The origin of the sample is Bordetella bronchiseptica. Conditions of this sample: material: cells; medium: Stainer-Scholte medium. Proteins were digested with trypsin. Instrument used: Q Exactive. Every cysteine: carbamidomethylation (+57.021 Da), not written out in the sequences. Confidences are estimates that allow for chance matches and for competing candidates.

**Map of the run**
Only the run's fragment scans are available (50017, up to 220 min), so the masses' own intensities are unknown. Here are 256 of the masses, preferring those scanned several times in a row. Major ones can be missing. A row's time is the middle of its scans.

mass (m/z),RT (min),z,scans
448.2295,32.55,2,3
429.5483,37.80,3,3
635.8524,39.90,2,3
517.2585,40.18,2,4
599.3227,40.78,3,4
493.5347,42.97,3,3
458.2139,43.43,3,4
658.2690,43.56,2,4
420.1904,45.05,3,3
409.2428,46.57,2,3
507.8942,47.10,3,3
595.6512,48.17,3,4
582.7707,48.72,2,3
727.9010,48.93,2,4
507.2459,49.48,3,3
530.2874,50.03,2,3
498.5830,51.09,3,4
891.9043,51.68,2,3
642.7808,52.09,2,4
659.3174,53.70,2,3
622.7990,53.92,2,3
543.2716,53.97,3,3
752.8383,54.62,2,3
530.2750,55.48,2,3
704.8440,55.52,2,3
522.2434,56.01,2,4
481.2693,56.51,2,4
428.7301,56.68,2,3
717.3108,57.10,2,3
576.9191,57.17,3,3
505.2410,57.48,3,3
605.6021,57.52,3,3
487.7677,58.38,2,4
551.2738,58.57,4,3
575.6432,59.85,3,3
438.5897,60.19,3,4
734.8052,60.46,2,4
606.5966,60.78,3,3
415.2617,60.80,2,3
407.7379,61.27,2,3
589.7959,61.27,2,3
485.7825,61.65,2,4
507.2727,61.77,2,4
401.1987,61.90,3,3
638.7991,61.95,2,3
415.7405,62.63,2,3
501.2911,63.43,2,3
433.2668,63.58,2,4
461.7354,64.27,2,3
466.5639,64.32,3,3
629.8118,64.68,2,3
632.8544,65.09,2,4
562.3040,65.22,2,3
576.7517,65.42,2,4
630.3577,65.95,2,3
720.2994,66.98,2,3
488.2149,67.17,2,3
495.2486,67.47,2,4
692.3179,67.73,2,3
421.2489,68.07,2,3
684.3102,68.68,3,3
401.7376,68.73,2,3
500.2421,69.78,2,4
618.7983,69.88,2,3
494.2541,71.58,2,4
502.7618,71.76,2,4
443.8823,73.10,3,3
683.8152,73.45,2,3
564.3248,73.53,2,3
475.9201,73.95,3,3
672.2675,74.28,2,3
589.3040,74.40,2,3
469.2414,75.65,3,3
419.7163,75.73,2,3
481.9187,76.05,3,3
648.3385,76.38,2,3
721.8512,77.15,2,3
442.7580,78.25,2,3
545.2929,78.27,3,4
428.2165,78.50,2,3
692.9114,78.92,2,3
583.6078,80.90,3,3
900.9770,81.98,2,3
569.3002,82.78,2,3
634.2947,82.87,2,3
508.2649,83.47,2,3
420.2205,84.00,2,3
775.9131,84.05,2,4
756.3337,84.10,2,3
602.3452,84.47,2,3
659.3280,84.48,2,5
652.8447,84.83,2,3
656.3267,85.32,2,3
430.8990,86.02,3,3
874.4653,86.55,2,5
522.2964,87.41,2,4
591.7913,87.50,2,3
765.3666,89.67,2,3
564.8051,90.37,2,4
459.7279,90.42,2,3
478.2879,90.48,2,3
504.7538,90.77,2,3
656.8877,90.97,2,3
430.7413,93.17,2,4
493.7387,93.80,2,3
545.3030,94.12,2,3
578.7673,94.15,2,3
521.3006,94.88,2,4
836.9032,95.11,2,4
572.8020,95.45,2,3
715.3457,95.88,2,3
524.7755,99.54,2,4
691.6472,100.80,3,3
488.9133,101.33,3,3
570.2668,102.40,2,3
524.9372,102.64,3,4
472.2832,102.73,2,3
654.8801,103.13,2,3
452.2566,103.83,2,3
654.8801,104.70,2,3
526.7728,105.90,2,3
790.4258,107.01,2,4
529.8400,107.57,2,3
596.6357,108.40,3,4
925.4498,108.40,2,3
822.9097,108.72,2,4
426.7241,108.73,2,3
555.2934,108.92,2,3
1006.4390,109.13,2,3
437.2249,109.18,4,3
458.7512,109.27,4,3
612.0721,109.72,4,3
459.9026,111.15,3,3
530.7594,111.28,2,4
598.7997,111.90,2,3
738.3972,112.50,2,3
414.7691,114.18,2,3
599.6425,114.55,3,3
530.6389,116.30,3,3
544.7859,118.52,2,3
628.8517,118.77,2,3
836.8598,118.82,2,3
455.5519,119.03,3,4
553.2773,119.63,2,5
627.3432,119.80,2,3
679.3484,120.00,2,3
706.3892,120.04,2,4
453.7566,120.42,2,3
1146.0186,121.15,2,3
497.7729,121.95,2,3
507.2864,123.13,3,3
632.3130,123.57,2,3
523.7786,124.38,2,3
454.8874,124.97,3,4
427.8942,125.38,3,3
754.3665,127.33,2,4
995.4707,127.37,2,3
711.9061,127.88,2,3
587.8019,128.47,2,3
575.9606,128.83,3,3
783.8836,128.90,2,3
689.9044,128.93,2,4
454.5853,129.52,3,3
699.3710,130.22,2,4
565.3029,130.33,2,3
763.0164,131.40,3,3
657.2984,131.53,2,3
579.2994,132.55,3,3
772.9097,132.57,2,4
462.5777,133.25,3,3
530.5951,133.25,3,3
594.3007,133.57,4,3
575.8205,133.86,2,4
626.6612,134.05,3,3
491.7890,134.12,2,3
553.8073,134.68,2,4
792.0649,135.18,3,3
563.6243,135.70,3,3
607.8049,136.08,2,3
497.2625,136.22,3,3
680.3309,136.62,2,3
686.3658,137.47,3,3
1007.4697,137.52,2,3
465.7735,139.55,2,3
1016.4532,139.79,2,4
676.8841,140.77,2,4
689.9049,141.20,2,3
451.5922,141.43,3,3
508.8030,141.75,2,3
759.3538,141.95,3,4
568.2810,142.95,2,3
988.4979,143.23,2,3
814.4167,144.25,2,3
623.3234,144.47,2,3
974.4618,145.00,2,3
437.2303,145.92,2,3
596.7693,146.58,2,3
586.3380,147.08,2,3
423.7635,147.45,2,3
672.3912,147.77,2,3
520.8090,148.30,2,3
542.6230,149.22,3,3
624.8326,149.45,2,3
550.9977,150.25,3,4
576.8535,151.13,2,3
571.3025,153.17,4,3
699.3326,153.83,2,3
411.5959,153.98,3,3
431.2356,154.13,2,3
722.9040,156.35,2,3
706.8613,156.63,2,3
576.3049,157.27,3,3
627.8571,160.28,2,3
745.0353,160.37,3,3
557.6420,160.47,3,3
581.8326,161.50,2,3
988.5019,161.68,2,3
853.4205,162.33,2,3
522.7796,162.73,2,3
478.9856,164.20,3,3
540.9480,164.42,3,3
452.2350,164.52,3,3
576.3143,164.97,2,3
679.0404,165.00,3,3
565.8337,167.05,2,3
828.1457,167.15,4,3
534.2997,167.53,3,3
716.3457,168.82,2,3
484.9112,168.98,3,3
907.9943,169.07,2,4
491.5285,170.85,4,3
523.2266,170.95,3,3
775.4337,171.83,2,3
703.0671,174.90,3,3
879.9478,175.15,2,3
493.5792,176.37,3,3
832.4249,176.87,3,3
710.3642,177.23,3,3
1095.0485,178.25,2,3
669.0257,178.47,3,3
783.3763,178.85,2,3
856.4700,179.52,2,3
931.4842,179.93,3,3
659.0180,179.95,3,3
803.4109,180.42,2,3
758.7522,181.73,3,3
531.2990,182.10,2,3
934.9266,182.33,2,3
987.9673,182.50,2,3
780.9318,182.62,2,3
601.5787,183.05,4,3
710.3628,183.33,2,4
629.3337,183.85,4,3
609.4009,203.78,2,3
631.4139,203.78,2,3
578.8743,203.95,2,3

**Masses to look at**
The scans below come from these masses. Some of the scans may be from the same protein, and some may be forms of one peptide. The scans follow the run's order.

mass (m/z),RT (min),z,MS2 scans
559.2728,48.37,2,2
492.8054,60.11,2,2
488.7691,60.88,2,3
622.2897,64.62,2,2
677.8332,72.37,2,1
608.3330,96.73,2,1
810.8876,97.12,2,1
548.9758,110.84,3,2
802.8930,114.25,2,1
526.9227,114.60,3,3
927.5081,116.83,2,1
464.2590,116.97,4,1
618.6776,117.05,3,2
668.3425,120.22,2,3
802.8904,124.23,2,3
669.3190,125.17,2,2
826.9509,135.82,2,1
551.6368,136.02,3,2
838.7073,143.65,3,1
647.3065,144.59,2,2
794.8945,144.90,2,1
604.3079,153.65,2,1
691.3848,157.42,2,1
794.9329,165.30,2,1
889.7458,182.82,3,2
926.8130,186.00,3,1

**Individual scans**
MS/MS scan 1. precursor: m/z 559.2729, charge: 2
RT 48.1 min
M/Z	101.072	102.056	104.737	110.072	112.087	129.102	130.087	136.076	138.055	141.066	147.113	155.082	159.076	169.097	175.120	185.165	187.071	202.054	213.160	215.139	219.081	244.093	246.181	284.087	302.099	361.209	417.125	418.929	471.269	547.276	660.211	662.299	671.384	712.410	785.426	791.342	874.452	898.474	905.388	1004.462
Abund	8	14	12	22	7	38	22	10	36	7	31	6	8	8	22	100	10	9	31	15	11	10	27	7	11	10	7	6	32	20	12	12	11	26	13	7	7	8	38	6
Proposed sequence: LVNEN[Deamidated]GEDVK, probability 99%
Fragment ions: 102.056 is E immonium; 129.102 is y(1)-H2O; 130.087 is y(1)-NH3; 147.113 is y(1); 159.076 is int(GE-CO); 185.165 is a(2); 187.071 is int(GE); 213.160 is b(2); 244.093 is int(NE); 246.181 is y(2); 284.087 is int(EN[Deamidated]G-H2O); 302.099 is int(EN[Deamidated]G); 361.209 is y(3); 417.125 is int(N[Deamidated]GED); 547.276 is y(5); 662.299 is y(6); 791.342 is y(7); 905.388 is y(8); 1004.462 is y(9)

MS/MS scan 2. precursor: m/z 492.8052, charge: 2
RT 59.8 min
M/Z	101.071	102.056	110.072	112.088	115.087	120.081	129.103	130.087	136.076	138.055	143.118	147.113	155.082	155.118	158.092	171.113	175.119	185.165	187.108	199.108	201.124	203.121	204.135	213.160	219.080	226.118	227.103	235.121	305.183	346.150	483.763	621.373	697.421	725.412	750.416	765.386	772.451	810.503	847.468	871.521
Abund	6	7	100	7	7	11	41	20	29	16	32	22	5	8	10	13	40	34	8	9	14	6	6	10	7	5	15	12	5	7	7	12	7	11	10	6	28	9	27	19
Proposed sequence: IVMRPQIK, probability 99%
Fragment ions: 101.071 is Q immonium; 112.088 is R-NH3 immonium; 129.103 is y(1)-H2O; 130.087 is y(1)-NH3; 147.113 is y(1); 185.165 is a(2); 213.160 is b(2); 697.421 is a(6); 725.412 is b(6); 772.451 is y(6); 871.521 is y(7)

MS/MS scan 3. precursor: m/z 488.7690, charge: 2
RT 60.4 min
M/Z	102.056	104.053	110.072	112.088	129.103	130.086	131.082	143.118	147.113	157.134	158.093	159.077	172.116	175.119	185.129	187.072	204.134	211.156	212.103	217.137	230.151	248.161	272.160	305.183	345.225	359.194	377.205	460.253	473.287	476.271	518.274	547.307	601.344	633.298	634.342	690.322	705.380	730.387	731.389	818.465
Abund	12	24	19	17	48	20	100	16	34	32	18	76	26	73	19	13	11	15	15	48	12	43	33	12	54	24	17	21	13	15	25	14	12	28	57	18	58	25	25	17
Proposed sequence: SALASAVETK, probability 99%
Fragment ions: 102.056 is E immonium; 129.103 is y(1)-H2O; 130.086 is y(1)-NH3; 131.082 is a(2); 147.113 is y(1); 157.134 is int(AL-CO); 159.077 is b(2); 185.129 is int(AL); 230.151 is y(2)-H2O; 248.161 is y(2); 272.160 is b(3); 359.194 is y(3)-H2O; 377.205 is y(3); 476.271 is y(4); 547.307 is y(5); 634.342 is y(6); 705.380 is y(7); 818.465 is y(8)
Looks chimeric with: RVFDDGIR, charge 2, m/z 489.26; its peaks: 175.119 is y(1); 345.225 is y(3); 460.253 is y(4); 518.274 is b(4); 633.298 is b(5); 690.322 is b(6)

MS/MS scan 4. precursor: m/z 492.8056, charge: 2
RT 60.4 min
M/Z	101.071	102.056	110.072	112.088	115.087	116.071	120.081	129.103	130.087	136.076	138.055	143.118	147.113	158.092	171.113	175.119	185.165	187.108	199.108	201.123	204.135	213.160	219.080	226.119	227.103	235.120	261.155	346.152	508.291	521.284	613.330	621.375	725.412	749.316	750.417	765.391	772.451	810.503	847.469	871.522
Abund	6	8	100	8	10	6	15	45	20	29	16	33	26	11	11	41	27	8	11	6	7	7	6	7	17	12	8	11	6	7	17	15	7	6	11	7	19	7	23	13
The same precursor as scan 2. Recurring here: scan 2's b(2), b(6), y(1), y(6) and y(7).
Proposed sequence: IVMRPQIK, probability 98%
Fragment ions: 101.071 is Q immonium; 112.088 is R-NH3 immonium; 129.103 is y(1)-H2O; 130.087 is y(1)-NH3; 147.113 is y(1); 185.165 is a(2); 213.160 is b(2); 725.412 is b(6); 772.451 is y(6); 871.522 is y(7)

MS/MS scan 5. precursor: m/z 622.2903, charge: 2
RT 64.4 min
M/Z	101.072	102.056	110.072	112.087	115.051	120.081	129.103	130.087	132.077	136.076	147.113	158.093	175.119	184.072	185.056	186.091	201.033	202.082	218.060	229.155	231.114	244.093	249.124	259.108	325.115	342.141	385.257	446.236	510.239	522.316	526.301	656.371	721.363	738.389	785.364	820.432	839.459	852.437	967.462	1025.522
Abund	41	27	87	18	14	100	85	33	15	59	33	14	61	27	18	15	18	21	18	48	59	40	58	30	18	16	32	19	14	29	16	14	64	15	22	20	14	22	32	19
Proposed sequence: SNGTVGFASTM[Oxidation]R, probability 90%
Fragment ions: 112.087 is R-NH3 immonium; 120.081 is F immonium; 158.093 is y(1)-NH3; 175.119 is y(1); 184.072 is b(2)-H2O; 185.056 is b(2)-NH3; 202.082 is b(2); 259.108 is b(3); 342.141 is b(4)-H2O; 446.236 is y(4)-CH4SO; 510.239 is y(4); 721.363 is y(7)-CH4SO; 785.364 is y(7); 820.432 is y(8)-CH4SO; 967.462 is y(9)-H2O

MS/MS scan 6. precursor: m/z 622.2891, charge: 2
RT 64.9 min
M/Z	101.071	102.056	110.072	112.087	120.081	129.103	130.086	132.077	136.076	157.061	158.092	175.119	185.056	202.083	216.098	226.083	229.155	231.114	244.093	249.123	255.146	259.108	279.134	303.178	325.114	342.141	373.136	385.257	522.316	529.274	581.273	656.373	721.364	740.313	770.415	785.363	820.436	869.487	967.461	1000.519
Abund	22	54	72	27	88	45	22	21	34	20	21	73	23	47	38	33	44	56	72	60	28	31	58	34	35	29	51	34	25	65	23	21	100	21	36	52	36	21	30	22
Same precursor as scan 5. Shared peaks include scan 5's b(2), b(3), y(1) and y(7).
Proposed sequence: SNGTVGFASTM[Oxidation]R, probability 90%
Fragment ions: 112.087 is R-NH3 immonium; 120.081 is F immonium; 158.092 is y(1)-NH3; 175.119 is y(1); 185.056 is b(2)-NH3; 202.083 is b(2); 259.108 is b(3); 342.141 is b(4)-H2O; 581.273 is y(5); 721.364 is y(7)-CH4SO; 785.363 is y(7); 820.436 is y(8)-CH4SO; 967.461 is y(9)-H2O

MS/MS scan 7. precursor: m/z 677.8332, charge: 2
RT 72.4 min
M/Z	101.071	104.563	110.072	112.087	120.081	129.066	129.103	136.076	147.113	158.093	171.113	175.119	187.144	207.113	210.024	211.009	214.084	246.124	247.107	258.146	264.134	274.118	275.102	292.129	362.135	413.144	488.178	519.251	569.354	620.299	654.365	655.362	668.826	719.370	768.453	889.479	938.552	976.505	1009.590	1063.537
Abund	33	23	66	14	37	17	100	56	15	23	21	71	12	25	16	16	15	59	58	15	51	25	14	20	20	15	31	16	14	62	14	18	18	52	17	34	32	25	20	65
Proposed sequence: QYSSGLVTSQER, probability 99%
Fragment ions: 101.071 is a(1); 112.087 is R-NH3 immonium; 136.076 is Y immonium; 158.093 is y(1)-NH3; 171.113 is int(GL); 175.119 is y(1); 258.146 is int(SGL); 264.134 is a(2); 274.118 is b(2)-H2O; 275.102 is b(2)-NH3; 292.129 is b(2); 362.135 is b(3)-NH3; 519.251 is y(4); 620.299 is y(5); 668.826 is precursor-H2O++; 719.370 is y(6); 889.479 is y(8); 976.505 is y(9); 1063.537 is y(10)

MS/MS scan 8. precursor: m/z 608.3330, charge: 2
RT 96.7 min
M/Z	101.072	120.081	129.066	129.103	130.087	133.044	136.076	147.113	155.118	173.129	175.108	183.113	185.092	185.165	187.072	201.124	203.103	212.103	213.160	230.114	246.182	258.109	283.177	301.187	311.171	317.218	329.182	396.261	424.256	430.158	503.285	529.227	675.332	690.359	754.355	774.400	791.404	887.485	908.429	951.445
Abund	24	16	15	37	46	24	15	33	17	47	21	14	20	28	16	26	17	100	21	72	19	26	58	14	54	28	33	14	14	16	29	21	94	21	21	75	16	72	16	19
Proposed sequence: GATVLVGDGEAVK, probability 99%
Fragment ions: 101.072 is a(2); 129.066 is b(2); 129.103 is y(1)-H2O; 130.087 is y(1)-NH3; 147.113 is y(1); 173.129 is int(TV-CO); 183.113 is int(TV-H2O); 185.165 is int(VL-CO); 187.072 is int(GE); 201.124 is int(TV); 212.103 is b(3)-H2O; 213.160 is int(VL); 230.114 is b(3); 246.182 is y(2); 258.109 is int(GEA); 301.187 is a(4); 311.171 is b(4)-H2O; 317.218 is y(3); 329.182 is b(4); 424.256 is b(5)-H2O; 503.285 is y(5); 675.332 is y(7); 774.400 is y(8); 887.485 is y(9)

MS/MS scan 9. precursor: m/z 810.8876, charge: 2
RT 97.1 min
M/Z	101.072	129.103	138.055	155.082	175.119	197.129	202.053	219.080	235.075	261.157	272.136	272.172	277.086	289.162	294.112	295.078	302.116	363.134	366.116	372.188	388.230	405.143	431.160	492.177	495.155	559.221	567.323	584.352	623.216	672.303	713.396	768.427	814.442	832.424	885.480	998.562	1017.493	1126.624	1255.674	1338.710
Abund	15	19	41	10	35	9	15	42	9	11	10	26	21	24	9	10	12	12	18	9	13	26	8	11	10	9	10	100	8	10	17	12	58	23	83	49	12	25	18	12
Proposed sequence: AM[Oxidation]M[Oxidation]EQLATEPVVNR, probability 99%
Fragment ions: 101.072 is Q immonium; 155.082 is b(2)-CH4SO; 175.119 is y(1); 197.129 is int(PV); 219.080 is b(2); 272.136 is y(2)-NH3; 277.086 is int(M[Oxidation]E); 289.162 is y(2); 295.078 is int(M[Oxidation]M[Oxidation]); 302.116 is b(3)-CH4SO; 366.116 is b(3); 388.230 is y(3); 405.143 is int(M[Oxidation]EQ); 431.160 is b(4)-CH4SO; 495.155 is b(4); 559.221 is b(5)-CH4SO; 567.323 is y(5)-NH3; 584.352 is y(5); 623.216 is b(5); 672.303 is b(6)-CH4SO; 713.396 is y(6); 814.442 is y(7); 885.480 is y(8); 998.562 is y(9); 1126.624 is y(10); 1255.674 is y(11); 1338.710 is y(12)-CH4SO

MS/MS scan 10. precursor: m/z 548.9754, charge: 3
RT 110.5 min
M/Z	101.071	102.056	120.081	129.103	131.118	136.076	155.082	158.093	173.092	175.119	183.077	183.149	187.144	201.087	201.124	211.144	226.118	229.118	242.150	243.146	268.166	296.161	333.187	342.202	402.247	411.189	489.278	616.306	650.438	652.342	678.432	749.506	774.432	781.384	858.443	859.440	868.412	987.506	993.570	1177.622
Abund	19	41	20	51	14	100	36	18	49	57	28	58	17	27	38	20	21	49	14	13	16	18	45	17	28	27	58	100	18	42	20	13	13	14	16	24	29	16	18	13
Proposed sequence: PLTRPIVSEYSGAVR, probability 99%
Fragment ions: 102.056 is E immonium; 136.076 is Y immonium; 158.093 is y(1)-NH3; 175.119 is y(1); 183.149 is a(2); 211.144 is b(2); 402.247 is y(4); 489.278 is y(5); 650.438 is a(6); 652.342 is y(6); 678.432 is b(6); 774.432 is y(14)++; 781.384 is y(7); 868.412 is y(8); 993.570 is b(9); 1177.622 is y(11)

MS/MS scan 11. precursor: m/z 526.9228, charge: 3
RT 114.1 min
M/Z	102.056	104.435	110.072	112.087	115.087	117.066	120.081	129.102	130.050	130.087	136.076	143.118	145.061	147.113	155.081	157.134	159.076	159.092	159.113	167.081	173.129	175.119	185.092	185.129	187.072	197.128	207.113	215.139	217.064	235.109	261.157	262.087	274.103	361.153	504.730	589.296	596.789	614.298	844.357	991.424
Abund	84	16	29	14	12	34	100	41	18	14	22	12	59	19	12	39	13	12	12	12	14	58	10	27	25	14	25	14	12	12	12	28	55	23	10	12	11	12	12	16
Proposed sequence: SGELAIFDDNGRER, probability 90%
Fragment ions: 102.056 is E immonium; 112.087 is R-NH3 immonium; 117.066 is a(2); 120.081 is F immonium; 145.061 is b(2); 175.119 is y(1); 274.103 is b(3); 504.730 is y(8)++; 596.789 is y(10)++; 614.298 is y(5)-NH3; 844.357 is y(7)-NH3; 991.424 is y(8)-NH3

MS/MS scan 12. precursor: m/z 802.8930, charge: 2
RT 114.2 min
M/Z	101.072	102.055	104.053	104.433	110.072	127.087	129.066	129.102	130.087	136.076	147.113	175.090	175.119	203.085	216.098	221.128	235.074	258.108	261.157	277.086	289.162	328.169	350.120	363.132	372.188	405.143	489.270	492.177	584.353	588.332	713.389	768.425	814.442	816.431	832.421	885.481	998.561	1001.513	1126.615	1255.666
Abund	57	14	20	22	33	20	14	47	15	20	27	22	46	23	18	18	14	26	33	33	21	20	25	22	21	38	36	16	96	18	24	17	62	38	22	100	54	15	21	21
Against scan 9, the neutral mass is about 15.99 Da lighter. Recurring here: scan 9's y(2), y(5), y(6), y(7), y(8), y(9), y(10) and y(11). Moved by the same mass: that scan's b(2) to 203.085, b(3) to 350.120.
Proposed sequence: AMM[Oxidation]EQLATEPVVNR, probability 98%
Fragment ions: 101.072 is Q immonium; 102.055 is E immonium; 104.053 is M immonium; 175.090 is a(2); 175.119 is y(1); 203.085 is b(2); 258.108 is int(EQ); 277.086 is int(M[Oxidation]E); 289.162 is y(2); 350.120 is b(3); 405.143 is int(M[Oxidation]EQ); 584.353 is y(5); 713.389 is y(6); 814.442 is y(7); 885.481 is y(8); 998.561 is y(9); 1126.615 is y(10); 1255.666 is y(11)
Looks chimeric with: M[Oxidation]SQELGQPMVVENK, charge 2, m/z 803.38; its peaks: 147.113 is y(1); 235.074 is b(2); 261.157 is y(2); 363.132 is b(3); 489.270 is y(4); 492.177 is b(4); 588.332 is y(5); 816.431 is y(7); 1001.513 is y(9)

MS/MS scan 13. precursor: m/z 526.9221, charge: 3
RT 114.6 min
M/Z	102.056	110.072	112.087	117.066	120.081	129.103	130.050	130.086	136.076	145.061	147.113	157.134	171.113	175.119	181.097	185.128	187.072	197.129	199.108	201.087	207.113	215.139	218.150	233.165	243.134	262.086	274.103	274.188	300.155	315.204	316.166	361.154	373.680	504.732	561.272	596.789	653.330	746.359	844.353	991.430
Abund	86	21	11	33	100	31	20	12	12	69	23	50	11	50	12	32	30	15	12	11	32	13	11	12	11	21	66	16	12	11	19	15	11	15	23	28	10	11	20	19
Same precursor as scan 11. Shared peaks include that scan's b(2), b(3), y(1), y(8)++ and y(10)++.
Proposed sequence: SGELAIFDDNGRER, probability 99%
Fragment ions: 102.056 is E immonium; 112.087 is R-NH3 immonium; 117.066 is a(2); 120.081 is F immonium; 145.061 is b(2); 157.134 is int(LA-CO); 175.119 is y(1); 185.128 is int(LA); 187.072 is int(GE); 215.139 is int(EL-CO); 243.134 is int(EL); 274.103 is b(3); 300.155 is int(GEL); 316.166 is y(5)++; 373.680 is y(6)++; 504.732 is y(8)++; 561.272 is y(9)++; 596.789 is y(10)++; 653.330 is y(11)++; 746.359 is y(6); 844.353 is y(7)-NH3; 991.430 is y(8)-NH3

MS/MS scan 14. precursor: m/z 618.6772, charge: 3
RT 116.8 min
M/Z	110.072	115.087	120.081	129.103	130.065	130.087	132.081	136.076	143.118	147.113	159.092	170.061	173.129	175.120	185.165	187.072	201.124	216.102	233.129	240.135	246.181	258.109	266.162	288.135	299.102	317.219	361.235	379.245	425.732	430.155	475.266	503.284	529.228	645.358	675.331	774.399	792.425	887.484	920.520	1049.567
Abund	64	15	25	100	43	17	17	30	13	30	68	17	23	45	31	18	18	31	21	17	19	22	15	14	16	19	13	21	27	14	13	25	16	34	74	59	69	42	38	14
Against scan 8, the neutral mass is about 638.36 Da heavier. The peaks in common include that scan's y(1), y(2), y(3), y(5), y(7), y(8) and y(9).
Proposed sequence: HKIPYGATVLVGDGEAVK, probability 99%
Fragment ions: 110.072 is H immonium; 129.103 is y(1)-H2O; 130.087 is y(1)-NH3; 136.076 is Y immonium; 147.113 is y(1); 246.181 is y(2); 258.109 is int(GEA); 266.162 is b(2); 317.219 is y(3); 361.235 is b(3)-H2O; 379.245 is b(3); 425.732 is b(8)-H2O++; 475.266 is b(9)-H2O++; 503.284 is y(5); 675.331 is y(7); 774.399 is y(8); 887.484 is y(9)

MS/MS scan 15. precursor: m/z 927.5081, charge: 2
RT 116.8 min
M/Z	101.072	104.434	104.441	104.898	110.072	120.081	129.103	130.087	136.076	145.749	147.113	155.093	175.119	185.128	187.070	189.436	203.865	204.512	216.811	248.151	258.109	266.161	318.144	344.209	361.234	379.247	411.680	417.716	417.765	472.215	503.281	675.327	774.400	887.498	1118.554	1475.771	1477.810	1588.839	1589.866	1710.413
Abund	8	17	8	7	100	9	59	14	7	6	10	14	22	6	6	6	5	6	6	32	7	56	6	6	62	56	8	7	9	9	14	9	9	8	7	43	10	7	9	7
The same neutral mass as scan 14, in a different charge state and at about the same time. Recurring here: scan 14's b(2), b(3), y(1), y(5), y(7) and y(8).
Proposed sequence: HKIPYGATVLVGDGEAVK, probability 90%
Fragment ions: 110.072 is H immonium; 129.103 is y(1)-H2O; 130.087 is y(1)-NH3; 136.076 is Y immonium; 147.113 is y(1); 187.070 is int(GE); 248.151 is b(2)-H2O; 258.109 is int(GEA); 266.161 is b(2); 318.144 is int(PYG); 361.234 is b(3)-H2O; 379.247 is b(3); 503.281 is y(5); 675.327 is y(7); 774.400 is y(8); 1475.771 is y(15); 1588.839 is y(16)

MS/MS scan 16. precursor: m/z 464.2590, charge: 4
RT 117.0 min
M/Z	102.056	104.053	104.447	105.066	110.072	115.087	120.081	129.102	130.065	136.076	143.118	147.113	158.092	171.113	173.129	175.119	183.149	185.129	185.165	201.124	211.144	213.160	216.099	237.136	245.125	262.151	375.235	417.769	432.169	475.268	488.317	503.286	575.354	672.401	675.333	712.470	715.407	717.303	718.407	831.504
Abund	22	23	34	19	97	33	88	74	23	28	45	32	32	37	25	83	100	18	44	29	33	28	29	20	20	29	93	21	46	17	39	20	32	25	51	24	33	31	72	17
Same neutral mass as scan 14, at another charge and at about the same time. The peaks in common include scan 14's y(1), y(5) and y(7).
Proposed sequence: HKIPYGATVLVGDGEAVK, probability 60%
Fragment ions: 102.056 is E immonium; 110.072 is H immonium; 129.102 is y(1)-H2O; 136.076 is Y immonium; 147.113 is y(1); 475.268 is b(9)-H2O++; 503.286 is y(5); 675.333 is y(7)
Looks chimeric with: MYHVGEPSILSR, charge 3, m/z 463.57; its peaks: 175.119 is y(1); 262.151 is y(2); 375.235 is y(3); 432.169 is b(3); 488.317 is y(4); 575.354 is y(5); 672.401 is y(6); 717.303 is b(6)

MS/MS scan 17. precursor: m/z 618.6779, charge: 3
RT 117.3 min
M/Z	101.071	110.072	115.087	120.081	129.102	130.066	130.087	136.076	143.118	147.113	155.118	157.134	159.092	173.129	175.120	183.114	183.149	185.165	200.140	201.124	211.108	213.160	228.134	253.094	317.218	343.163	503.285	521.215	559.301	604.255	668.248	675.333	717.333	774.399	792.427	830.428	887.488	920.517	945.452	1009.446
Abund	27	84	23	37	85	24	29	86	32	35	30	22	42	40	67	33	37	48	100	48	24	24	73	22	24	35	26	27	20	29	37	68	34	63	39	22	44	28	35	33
The same precursor as scan 14. Shared peaks include that scan's y(1), y(3), y(5), y(7), y(8) and y(9).
Proposed sequence: HKIPYGATVLVGDGEAVK, probability 90%
Fragment ions: 110.072 is H immonium; 129.102 is y(1)-H2O; 130.087 is y(1)-NH3; 136.076 is Y immonium; 147.113 is y(1); 317.218 is y(3); 503.285 is y(5); 675.333 is y(7); 774.399 is y(8); 887.488 is y(9)
Looks chimeric with: NLDLIM[Oxidation]GCER, charge 2, m/z 618.79; its peaks: 175.120 is y(1); 228.134 is b(2); 343.163 is b(3); 521.215 is y(4); 668.248 is y(5); 1009.446 is y(8)

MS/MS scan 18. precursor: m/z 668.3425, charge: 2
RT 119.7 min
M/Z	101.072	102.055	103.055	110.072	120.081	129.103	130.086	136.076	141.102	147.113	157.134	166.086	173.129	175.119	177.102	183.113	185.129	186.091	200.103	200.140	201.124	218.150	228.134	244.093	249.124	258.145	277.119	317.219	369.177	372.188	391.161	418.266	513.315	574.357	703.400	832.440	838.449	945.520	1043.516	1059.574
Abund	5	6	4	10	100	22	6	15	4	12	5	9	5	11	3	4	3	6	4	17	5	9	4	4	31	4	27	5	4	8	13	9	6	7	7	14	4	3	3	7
Proposed sequence: FENIEEGVTVAK, probability 99%
Fragment ions: 102.055 is E immonium; 120.081 is F immonium; 129.103 is y(1)-H2O; 130.086 is y(1)-NH3; 147.113 is y(1); 200.140 is y(2)-H2O; 201.124 is y(2)-NH3; 218.150 is y(2); 228.134 is int(NI); 244.093 is int(EN); 249.124 is a(2); 258.145 is int(GVT); 277.119 is b(2); 317.219 is y(3); 391.161 is b(3); 418.266 is y(4); 574.357 is y(6); 703.400 is y(7); 832.440 is y(8); 945.520 is y(9); 1059.574 is y(10)

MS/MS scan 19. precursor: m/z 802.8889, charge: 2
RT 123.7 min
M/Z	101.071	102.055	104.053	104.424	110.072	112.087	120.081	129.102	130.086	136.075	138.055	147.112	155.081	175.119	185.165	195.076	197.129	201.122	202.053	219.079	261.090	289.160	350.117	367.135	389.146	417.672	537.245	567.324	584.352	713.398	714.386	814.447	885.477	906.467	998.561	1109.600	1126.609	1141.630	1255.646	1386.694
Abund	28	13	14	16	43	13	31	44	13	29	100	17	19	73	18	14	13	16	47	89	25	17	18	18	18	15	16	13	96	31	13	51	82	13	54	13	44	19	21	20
The same precursor as scan 12, but 9 min later. A modification may sit on another residue here, which would move the fragments between the two sites. Recurring here: scan 12's y(2), y(5), y(6), y(7), y(8), y(9), y(10) and y(11).
Proposed sequence: AM[Oxidation]MEQLATEPVVNR, probability 99%
Fragment ions: 101.071 is Q immonium; 102.055 is E immonium; 104.053 is M immonium; 112.087 is R-NH3 immonium; 155.081 is b(2)-CH4SO; 175.119 is y(1); 197.129 is int(PV); 219.079 is b(2); 261.090 is int(ME); 289.160 is y(2); 350.117 is b(3); 389.146 is int(MEQ); 567.324 is y(5)-NH3; 584.352 is y(5); 713.398 is y(6); 814.447 is y(7); 885.477 is y(8); 998.561 is y(9); 1109.600 is y(10)-NH3; 1126.609 is y(10); 1255.646 is y(11); 1386.694 is y(12)

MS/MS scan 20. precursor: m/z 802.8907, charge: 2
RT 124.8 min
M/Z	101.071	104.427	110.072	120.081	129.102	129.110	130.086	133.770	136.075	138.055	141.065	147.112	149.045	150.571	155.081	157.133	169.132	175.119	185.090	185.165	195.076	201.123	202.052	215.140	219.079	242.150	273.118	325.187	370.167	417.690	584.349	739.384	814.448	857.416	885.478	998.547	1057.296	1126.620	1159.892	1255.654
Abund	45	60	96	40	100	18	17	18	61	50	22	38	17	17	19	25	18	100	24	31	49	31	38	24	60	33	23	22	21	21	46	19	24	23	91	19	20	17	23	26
Same precursor as scan 19. The peaks in common include that scan's b(2), y(1), y(5), y(7), y(8), y(10) and y(11).
Proposed sequence: AM[Oxidation]MEQLATEPVVNR, probability 98%
Fragment ions: 101.071 is Q immonium; 155.081 is b(2)-CH4SO; 175.119 is y(1); 219.079 is b(2); 584.349 is y(5); 814.448 is y(7); 885.478 is y(8); 1126.620 is y(10); 1255.654 is y(11)

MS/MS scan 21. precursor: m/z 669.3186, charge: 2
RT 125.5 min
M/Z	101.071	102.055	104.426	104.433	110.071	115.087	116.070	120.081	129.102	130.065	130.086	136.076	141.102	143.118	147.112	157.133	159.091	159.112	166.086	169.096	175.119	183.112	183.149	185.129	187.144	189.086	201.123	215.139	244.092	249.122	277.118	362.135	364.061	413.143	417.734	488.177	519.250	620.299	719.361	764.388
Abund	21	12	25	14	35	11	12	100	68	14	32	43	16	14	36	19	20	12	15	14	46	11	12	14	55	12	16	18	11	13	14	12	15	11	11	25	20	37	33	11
Relative to scan 7, this peptide measures about 17.03 Da lighter. Shared peaks include that scan's y(1), y(4), y(5) and y(6).
Proposed sequence: [Gln->pyro-Glu]-QYSSGLVTSQER, probability 90%
Fragment ions: 101.071 is Q immonium; 102.055 is E immonium; 136.076 is Y immonium; 175.119 is y(1); 362.135 is b(3); 488.177 is b(5)-H2O; 519.250 is y(4); 620.299 is y(5); 719.361 is y(6)

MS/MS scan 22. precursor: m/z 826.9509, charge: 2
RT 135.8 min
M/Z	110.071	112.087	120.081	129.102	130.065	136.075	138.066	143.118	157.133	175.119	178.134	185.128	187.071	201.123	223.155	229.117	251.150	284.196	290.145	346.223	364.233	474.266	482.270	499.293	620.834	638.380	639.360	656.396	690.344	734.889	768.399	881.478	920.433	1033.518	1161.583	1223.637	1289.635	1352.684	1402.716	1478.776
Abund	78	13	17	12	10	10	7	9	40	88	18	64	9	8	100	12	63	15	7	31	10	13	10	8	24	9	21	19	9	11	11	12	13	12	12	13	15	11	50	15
Proposed sequence: ALVEGGEVIEPLRDR, probability 99%
Fragment ions: 112.087 is R-NH3 immonium; 157.133 is a(2); 175.119 is y(1); 185.128 is b(2); 187.071 is int(EG); 201.123 is int(VE-CO); 229.117 is int(VE); 284.196 is b(3); 290.145 is y(2); 482.270 is int(PLRD); 499.293 is y(8)++; 620.834 is y(11)++; 639.360 is y(5)-NH3; 734.889 is y(13)++; 768.399 is y(6)-NH3; 881.478 is y(7)-NH3; 1223.637 is y(11)-NH3; 1352.684 is y(12)-NH3; 1478.776 is b(14)
Looks chimeric with: HILQQLTESEGLER, charge 2, m/z 826.93; its peaks: 251.150 is b(2); 364.233 is b(3); 474.266 is y(4); 690.344 is y(6); 920.433 is y(8); 1033.518 is y(9); 1289.635 is y(11); 1402.716 is y(12)

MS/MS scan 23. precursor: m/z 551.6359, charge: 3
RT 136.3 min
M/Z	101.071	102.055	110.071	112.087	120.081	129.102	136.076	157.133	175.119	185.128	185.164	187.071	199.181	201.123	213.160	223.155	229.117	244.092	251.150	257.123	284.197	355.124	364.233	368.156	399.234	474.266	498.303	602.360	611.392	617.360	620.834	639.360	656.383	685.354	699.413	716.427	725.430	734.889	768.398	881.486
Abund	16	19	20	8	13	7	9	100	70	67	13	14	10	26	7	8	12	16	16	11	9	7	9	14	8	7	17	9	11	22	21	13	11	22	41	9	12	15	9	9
Same neutral mass as scan 22, in a different charge state and at about the same time. Recurring here: scan 22's b(2), b(3), y(1), y(11)++ and y(13)++.
Proposed sequence: ALVEGGEVIEPLRDR, probability 90%
Fragment ions: 102.055 is E immonium; 112.087 is R-NH3 immonium; 157.133 is a(2); 175.119 is y(1); 185.128 is b(2); 185.164 is int(LV-CO); 187.071 is int(EG); 201.123 is int(VE-CO); 213.160 is int(LV); 229.117 is int(VE); 244.092 is int(EGG); 284.197 is b(3); 620.834 is y(11)++; 639.360 is y(5)-NH3; 656.383 is y(5); 685.354 is y(12)++; 734.889 is y(13)++; 768.398 is y(6)-NH3; 881.486 is y(7)-NH3

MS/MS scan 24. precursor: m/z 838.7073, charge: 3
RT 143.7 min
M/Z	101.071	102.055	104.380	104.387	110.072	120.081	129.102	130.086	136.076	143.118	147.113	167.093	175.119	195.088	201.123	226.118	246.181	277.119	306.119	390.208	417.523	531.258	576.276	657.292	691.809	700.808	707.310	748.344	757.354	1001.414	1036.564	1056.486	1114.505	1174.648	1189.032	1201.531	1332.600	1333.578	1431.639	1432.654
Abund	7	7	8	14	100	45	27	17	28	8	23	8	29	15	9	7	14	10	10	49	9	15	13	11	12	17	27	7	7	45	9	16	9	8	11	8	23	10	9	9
Proposed sequence: HGEEVRQESFNSIYMMADSGAR, probability 90%
Fragment ions: 101.071 is Q immonium; 102.055 is E immonium; 110.072 is H immonium; 120.081 is F immonium; 136.076 is Y immonium; 167.093 is a(2); 175.119 is y(1); 195.088 is b(2); 201.123 is int(SI); 306.119 is b(3)-H2O; 390.208 is y(4); 576.276 is y(6); 657.292 is b(11)++; 691.809 is b(12)-H2O++; 700.808 is b(12)++; 707.310 is y(7); 748.344 is b(13)-H2O++; 757.354 is b(13)++; 1001.414 is y(9); 1114.505 is y(10); 1189.032 is y(21)++; 1201.531 is y(11)

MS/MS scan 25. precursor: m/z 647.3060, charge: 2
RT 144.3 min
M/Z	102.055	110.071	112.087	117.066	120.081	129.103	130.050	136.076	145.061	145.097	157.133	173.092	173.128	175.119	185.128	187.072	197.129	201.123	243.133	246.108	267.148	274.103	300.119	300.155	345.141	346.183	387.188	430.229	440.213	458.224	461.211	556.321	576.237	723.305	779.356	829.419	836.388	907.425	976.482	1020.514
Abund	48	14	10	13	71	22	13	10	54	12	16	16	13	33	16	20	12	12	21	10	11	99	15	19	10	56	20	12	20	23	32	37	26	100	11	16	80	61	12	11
Compared with scan 13, the neutral mass is about 285.15 Da lighter. The peaks in common include scan 13's b(2), b(3) and y(1). Moved by the same mass: scan 13's y(6) to 461.211 (y(4) here).
Proposed sequence: SGELAIFDDNGR, probability 99%
Fragment ions: 102.055 is E immonium; 112.087 is R-NH3 immonium; 117.066 is a(2); 120.081 is F immonium; 145.061 is b(2); 157.133 is int(LA-CO); 175.119 is y(1); 185.128 is int(LA); 187.072 is int(GE); 243.133 is int(EL); 246.108 is a(3); 274.103 is b(3); 300.155 is int(GEL); 346.183 is y(3); 387.188 is b(4); 430.229 is a(5); 440.213 is b(5)-H2O; 458.224 is b(5); 461.211 is y(4); 576.237 is y(5); 723.305 is y(6); 836.388 is y(7); 907.425 is y(8); 1020.514 is y(9)

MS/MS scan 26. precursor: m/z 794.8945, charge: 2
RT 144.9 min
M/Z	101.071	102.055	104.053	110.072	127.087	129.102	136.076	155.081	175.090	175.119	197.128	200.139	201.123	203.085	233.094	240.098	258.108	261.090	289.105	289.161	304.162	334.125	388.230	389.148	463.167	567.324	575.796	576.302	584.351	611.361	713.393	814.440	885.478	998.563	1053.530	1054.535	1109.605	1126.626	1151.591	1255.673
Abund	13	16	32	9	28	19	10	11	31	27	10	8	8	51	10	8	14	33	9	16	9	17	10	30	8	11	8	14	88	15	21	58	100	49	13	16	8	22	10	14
Against scan 19, this peptide measures about 15.99 Da lighter. Shared peaks include scan 19's y(2), y(5), y(6), y(7), y(8), y(9), y(10) and y(11). Shifted by that mass: that scan's b(2) to 203.085, b(3) to 334.125.
Proposed sequence: AMMEQLATEPVVNR, probability 99%
Fragment ions: 101.071 is Q immonium; 102.055 is E immonium; 104.053 is M immonium; 175.090 is a(2); 175.119 is y(1); 197.128 is int(PV); 203.085 is b(2); 233.094 is int(ME-CO); 240.098 is int(EQ-H2O); 258.108 is int(EQ); 261.090 is int(ME); 289.161 is y(2); 334.125 is b(3); 388.230 is y(3); 389.148 is int(MEQ); 463.167 is b(4); 567.324 is y(5)-NH3; 584.351 is y(5); 713.393 is y(6); 814.440 is y(7); 885.478 is y(8); 998.563 is y(9); 1126.626 is y(10); 1255.673 is y(11)

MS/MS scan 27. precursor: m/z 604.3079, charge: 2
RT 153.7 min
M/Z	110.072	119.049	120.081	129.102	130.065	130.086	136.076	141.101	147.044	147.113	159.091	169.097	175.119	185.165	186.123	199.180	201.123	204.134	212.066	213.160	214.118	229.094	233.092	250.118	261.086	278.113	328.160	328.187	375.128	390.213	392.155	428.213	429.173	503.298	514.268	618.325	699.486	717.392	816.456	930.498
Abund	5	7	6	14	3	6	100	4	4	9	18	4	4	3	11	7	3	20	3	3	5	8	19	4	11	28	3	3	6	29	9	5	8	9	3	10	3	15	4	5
Proposed sequence: YNNVVDIWGK, probability 99%
Fragment ions: 129.102 is y(1)-H2O; 130.086 is y(1)-NH3; 136.076 is Y immonium; 147.113 is y(1); 159.091 is W immonium; 186.123 is y(2)-H2O; 204.134 is y(2); 214.118 is int(NV); 229.094 is int(NN); 250.118 is a(2); 261.086 is b(2)-NH3; 278.113 is b(2); 328.160 is int(NNV); 328.187 is int(VDI); 375.128 is b(3)-NH3; 390.213 is y(3); 392.155 is b(3); 428.213 is int(NVVD); 503.298 is y(4); 514.268 is y(9)-NH3++; 618.325 is y(5); 717.392 is y(6); 816.456 is y(7); 930.498 is y(8)

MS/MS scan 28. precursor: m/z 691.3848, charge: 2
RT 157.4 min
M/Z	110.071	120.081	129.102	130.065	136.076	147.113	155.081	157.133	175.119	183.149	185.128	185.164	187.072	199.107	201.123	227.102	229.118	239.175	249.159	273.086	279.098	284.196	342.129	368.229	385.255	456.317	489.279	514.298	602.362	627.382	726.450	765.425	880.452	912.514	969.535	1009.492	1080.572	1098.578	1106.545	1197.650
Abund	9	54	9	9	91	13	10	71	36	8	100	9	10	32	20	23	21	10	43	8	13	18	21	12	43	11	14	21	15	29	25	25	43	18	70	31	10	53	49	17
Relative to scan 23, this peptide measures about 271.13 Da lighter. The peaks in common include scan 23's b(2), b(3) and y(1). Shifted by that mass: scan 23's y(5) to 385.255 (y(3) here).
Proposed sequence: ALVEGGEVIEPLR, probability 99%
Fragment ions: 157.133 is a(2); 175.119 is y(1); 185.128 is b(2); 187.072 is int(EG); 199.107 is int(EP-CO); 201.123 is int(VE-CO); 227.102 is int(EP); 229.118 is int(VE); 284.196 is b(3); 368.229 is y(3)-NH3; 385.255 is y(3); 514.298 is y(4); 627.382 is y(5); 726.450 is y(6); 912.514 is y(8); 969.535 is y(9); 1080.572 is y(10)-H2O; 1098.578 is y(10); 1197.650 is y(11)
Looks chimeric with: YLPEDYINTVR, charge 2, m/z 691.85; its peaks: 489.279 is y(4); 602.362 is y(5); 765.425 is y(6); 880.452 is y(7); 1009.492 is y(8); 1106.545 is y(9)

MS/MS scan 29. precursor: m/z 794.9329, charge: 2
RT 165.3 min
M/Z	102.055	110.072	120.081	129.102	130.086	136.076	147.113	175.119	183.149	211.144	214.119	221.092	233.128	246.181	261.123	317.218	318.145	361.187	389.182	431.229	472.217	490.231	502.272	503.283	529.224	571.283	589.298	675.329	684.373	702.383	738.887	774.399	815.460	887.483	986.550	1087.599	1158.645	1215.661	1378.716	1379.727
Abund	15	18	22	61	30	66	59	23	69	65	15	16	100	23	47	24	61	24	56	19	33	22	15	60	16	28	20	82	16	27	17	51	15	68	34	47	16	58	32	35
Compared with scan 15, this peptide measures about 265.15 Da lighter. Recurring here: that scan's y(1), y(5), y(7) and y(8).
Proposed sequence: IPYGATVLVGDGEAVK, probability 99%
Fragment ions: 102.055 is E immonium; 129.102 is y(1)-H2O; 130.086 is y(1)-NH3; 136.076 is Y immonium; 147.113 is y(1); 183.149 is a(2); 211.144 is b(2); 221.092 is int(YG); 233.128 is int(PY-CO); 246.181 is y(2); 261.123 is int(PY); 317.218 is y(3); 318.145 is int(PYG); 389.182 is int(PYGA); 431.229 is b(4); 490.231 is int(PYGAT); 503.283 is y(5); 589.298 is int(PYGATV); 675.329 is y(7); 684.373 is b(7)-H2O; 702.383 is b(7); 774.399 is y(8); 815.460 is b(8); 887.483 is y(9); 986.550 is y(10); 1087.599 is y(11); 1158.645 is y(12); 1215.661 is y(13); 1378.716 is y(14); 1379.727 is y(14) iso1

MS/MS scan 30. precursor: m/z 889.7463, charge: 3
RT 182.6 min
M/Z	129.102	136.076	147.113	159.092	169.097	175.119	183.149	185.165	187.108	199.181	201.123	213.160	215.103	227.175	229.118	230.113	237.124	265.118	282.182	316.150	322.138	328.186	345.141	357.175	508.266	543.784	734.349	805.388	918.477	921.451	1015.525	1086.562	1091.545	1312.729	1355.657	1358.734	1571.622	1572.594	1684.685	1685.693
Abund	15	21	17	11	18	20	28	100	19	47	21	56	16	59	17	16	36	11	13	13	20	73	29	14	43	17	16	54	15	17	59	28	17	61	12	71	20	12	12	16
Proposed sequence: LVDVTQDLVITEDDCGTSHGYAMK, probability 60%
Fragment ions: 129.102 is y(1)-H2O; 136.076 is Y immonium; 147.113 is y(1); 185.165 is a(2); 213.160 is b(2); 316.150 is int(DVT); 328.186 is b(3); 345.141 is int(TQD); 357.175 is int(QDL); 1571.622 is y(14); 1684.685 is y(15); 1685.693 is y(15) iso1

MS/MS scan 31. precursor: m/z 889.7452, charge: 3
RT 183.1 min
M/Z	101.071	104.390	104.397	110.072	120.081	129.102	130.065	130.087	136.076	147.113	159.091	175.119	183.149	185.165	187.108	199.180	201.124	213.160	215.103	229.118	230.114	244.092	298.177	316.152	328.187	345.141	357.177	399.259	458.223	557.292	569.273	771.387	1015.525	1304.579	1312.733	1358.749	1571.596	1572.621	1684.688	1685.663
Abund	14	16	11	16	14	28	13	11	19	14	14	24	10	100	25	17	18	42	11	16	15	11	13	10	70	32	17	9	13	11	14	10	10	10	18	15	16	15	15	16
Proposed sequence: LVDVTQDLVITEDDCGTSHGYAMK, probability 90%
Fragment ions: 101.071 is Q immonium; 110.072 is H immonium; 129.102 is y(1)-H2O; 130.087 is y(1)-NH3; 136.076 is Y immonium; 147.113 is y(1); 185.165 is a(2); 187.108 is int(VD-CO); 201.124 is int(VT); 213.160 is b(2); 215.103 is int(VD); 229.118 is int(DL); 230.114 is int(TQ); 244.092 is int(QD); 316.152 is int(DVT); 328.187 is b(3); 345.141 is int(TQD); 357.177 is int(QDL); 458.223 is int(TQDL); 569.273 is y(5); 771.387 is b(7); 1571.596 is y(14); 1684.688 is y(15)

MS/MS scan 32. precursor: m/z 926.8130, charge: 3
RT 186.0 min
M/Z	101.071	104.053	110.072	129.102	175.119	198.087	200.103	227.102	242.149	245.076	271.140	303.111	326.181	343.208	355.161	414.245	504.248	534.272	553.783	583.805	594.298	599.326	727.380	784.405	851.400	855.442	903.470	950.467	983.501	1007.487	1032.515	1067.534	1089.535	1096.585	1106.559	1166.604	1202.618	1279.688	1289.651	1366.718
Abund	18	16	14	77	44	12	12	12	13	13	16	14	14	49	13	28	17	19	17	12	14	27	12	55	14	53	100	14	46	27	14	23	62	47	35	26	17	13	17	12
Proposed sequence: GSHVNVGEAVGVIAAQSIGEPGTQLTMR, probability 90%
Fragment ions: 101.071 is Q immonium; 104.053 is M immonium; 110.072 is H immonium; 175.119 is y(1); 271.140 is int(NVG); 504.248 is b(11)++; 553.783 is b(12)++; 594.298 is b(6); 851.400 is b(9); 903.470 is y(8); 950.467 is b(10); 1007.487 is b(11); 1032.515 is y(9); 1089.535 is y(10); 1106.559 is b(12); 1202.618 is y(11); 1289.651 is y(12)

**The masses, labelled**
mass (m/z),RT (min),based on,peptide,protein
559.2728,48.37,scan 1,LVNEN[Deamidated]GEDVK,rpoC
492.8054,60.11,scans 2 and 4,IVMRPQIK,rpoC
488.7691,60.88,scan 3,SALASAVETK,rpoC
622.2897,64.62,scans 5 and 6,SNGTVGFASTM[Oxidation]R,rpoC
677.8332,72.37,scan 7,QYSSGLVTSQER,rpoC
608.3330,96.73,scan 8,GATVLVGDGEAVK,rpoC
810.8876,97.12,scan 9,AM[Oxidation]M[Oxidation]EQLATEPVVNR,rpoC
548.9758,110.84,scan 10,PLTRPIVSEYSGAVR,rpoC
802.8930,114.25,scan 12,AMM[Oxidation]EQLATEPVVNR,rpoC
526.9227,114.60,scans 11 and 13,SGELAIFDDNGRER,rpoC
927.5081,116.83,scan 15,HKIPYGATVLVGDGEAVK,rpoC
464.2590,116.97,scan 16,HKIPYGATVLVGDGEAVK (uncertain),"rpoC, if the peptide is right"
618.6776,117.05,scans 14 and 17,HKIPYGATVLVGDGEAVK,rpoC
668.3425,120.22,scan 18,FENIEEGVTVAK,rpoC
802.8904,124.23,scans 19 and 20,AM[Oxidation]MEQLATEPVVNR,rpoC
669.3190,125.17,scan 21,[Gln->pyro-Glu]-QYSSGLVTSQER,rpoC
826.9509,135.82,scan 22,ALVEGGEVIEPLRDR,rpoC
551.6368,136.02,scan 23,ALVEGGEVIEPLRDR,rpoC
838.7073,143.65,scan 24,HGEEVRQESFNSIYMMADSGAR,rpoC
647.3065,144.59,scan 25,SGELAIFDDNGR,rpoC
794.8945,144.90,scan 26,AMMEQLATEPVVNR,rpoC
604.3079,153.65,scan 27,YNNVVDIWGK,rpoC
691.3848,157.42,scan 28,ALVEGGEVIEPLR,rpoC
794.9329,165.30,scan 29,IPYGATVLVGDGEAVK,rpoC
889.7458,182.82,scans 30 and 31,LVDVTQDLVITEDDCGTSHGYAMK,rpoC
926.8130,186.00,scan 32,GSHVNVGEAVGVIAAQSIGEPGTQLTMR,rpoC

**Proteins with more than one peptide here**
- Scans 1, 2, 3, 4, 5, 6, 7, 8, 9, 10, 11, 12, 13, 14, 15, 17, 18, 19, 20, 21, 22, 23, 24, 25, 26, 27, 28, 29, 31 and 32: 19 peptides of DNA-directed RNA polymerase subunit beta' (rpoC, Q7WRD8). These scans cover residues 667-688, 696-731, 800-838, 906-933, 944-965, 980-993, 996-1013, 1023-1049 and 1072-1089 of its 1414 residues. Scans 16 and 30 may belong here too.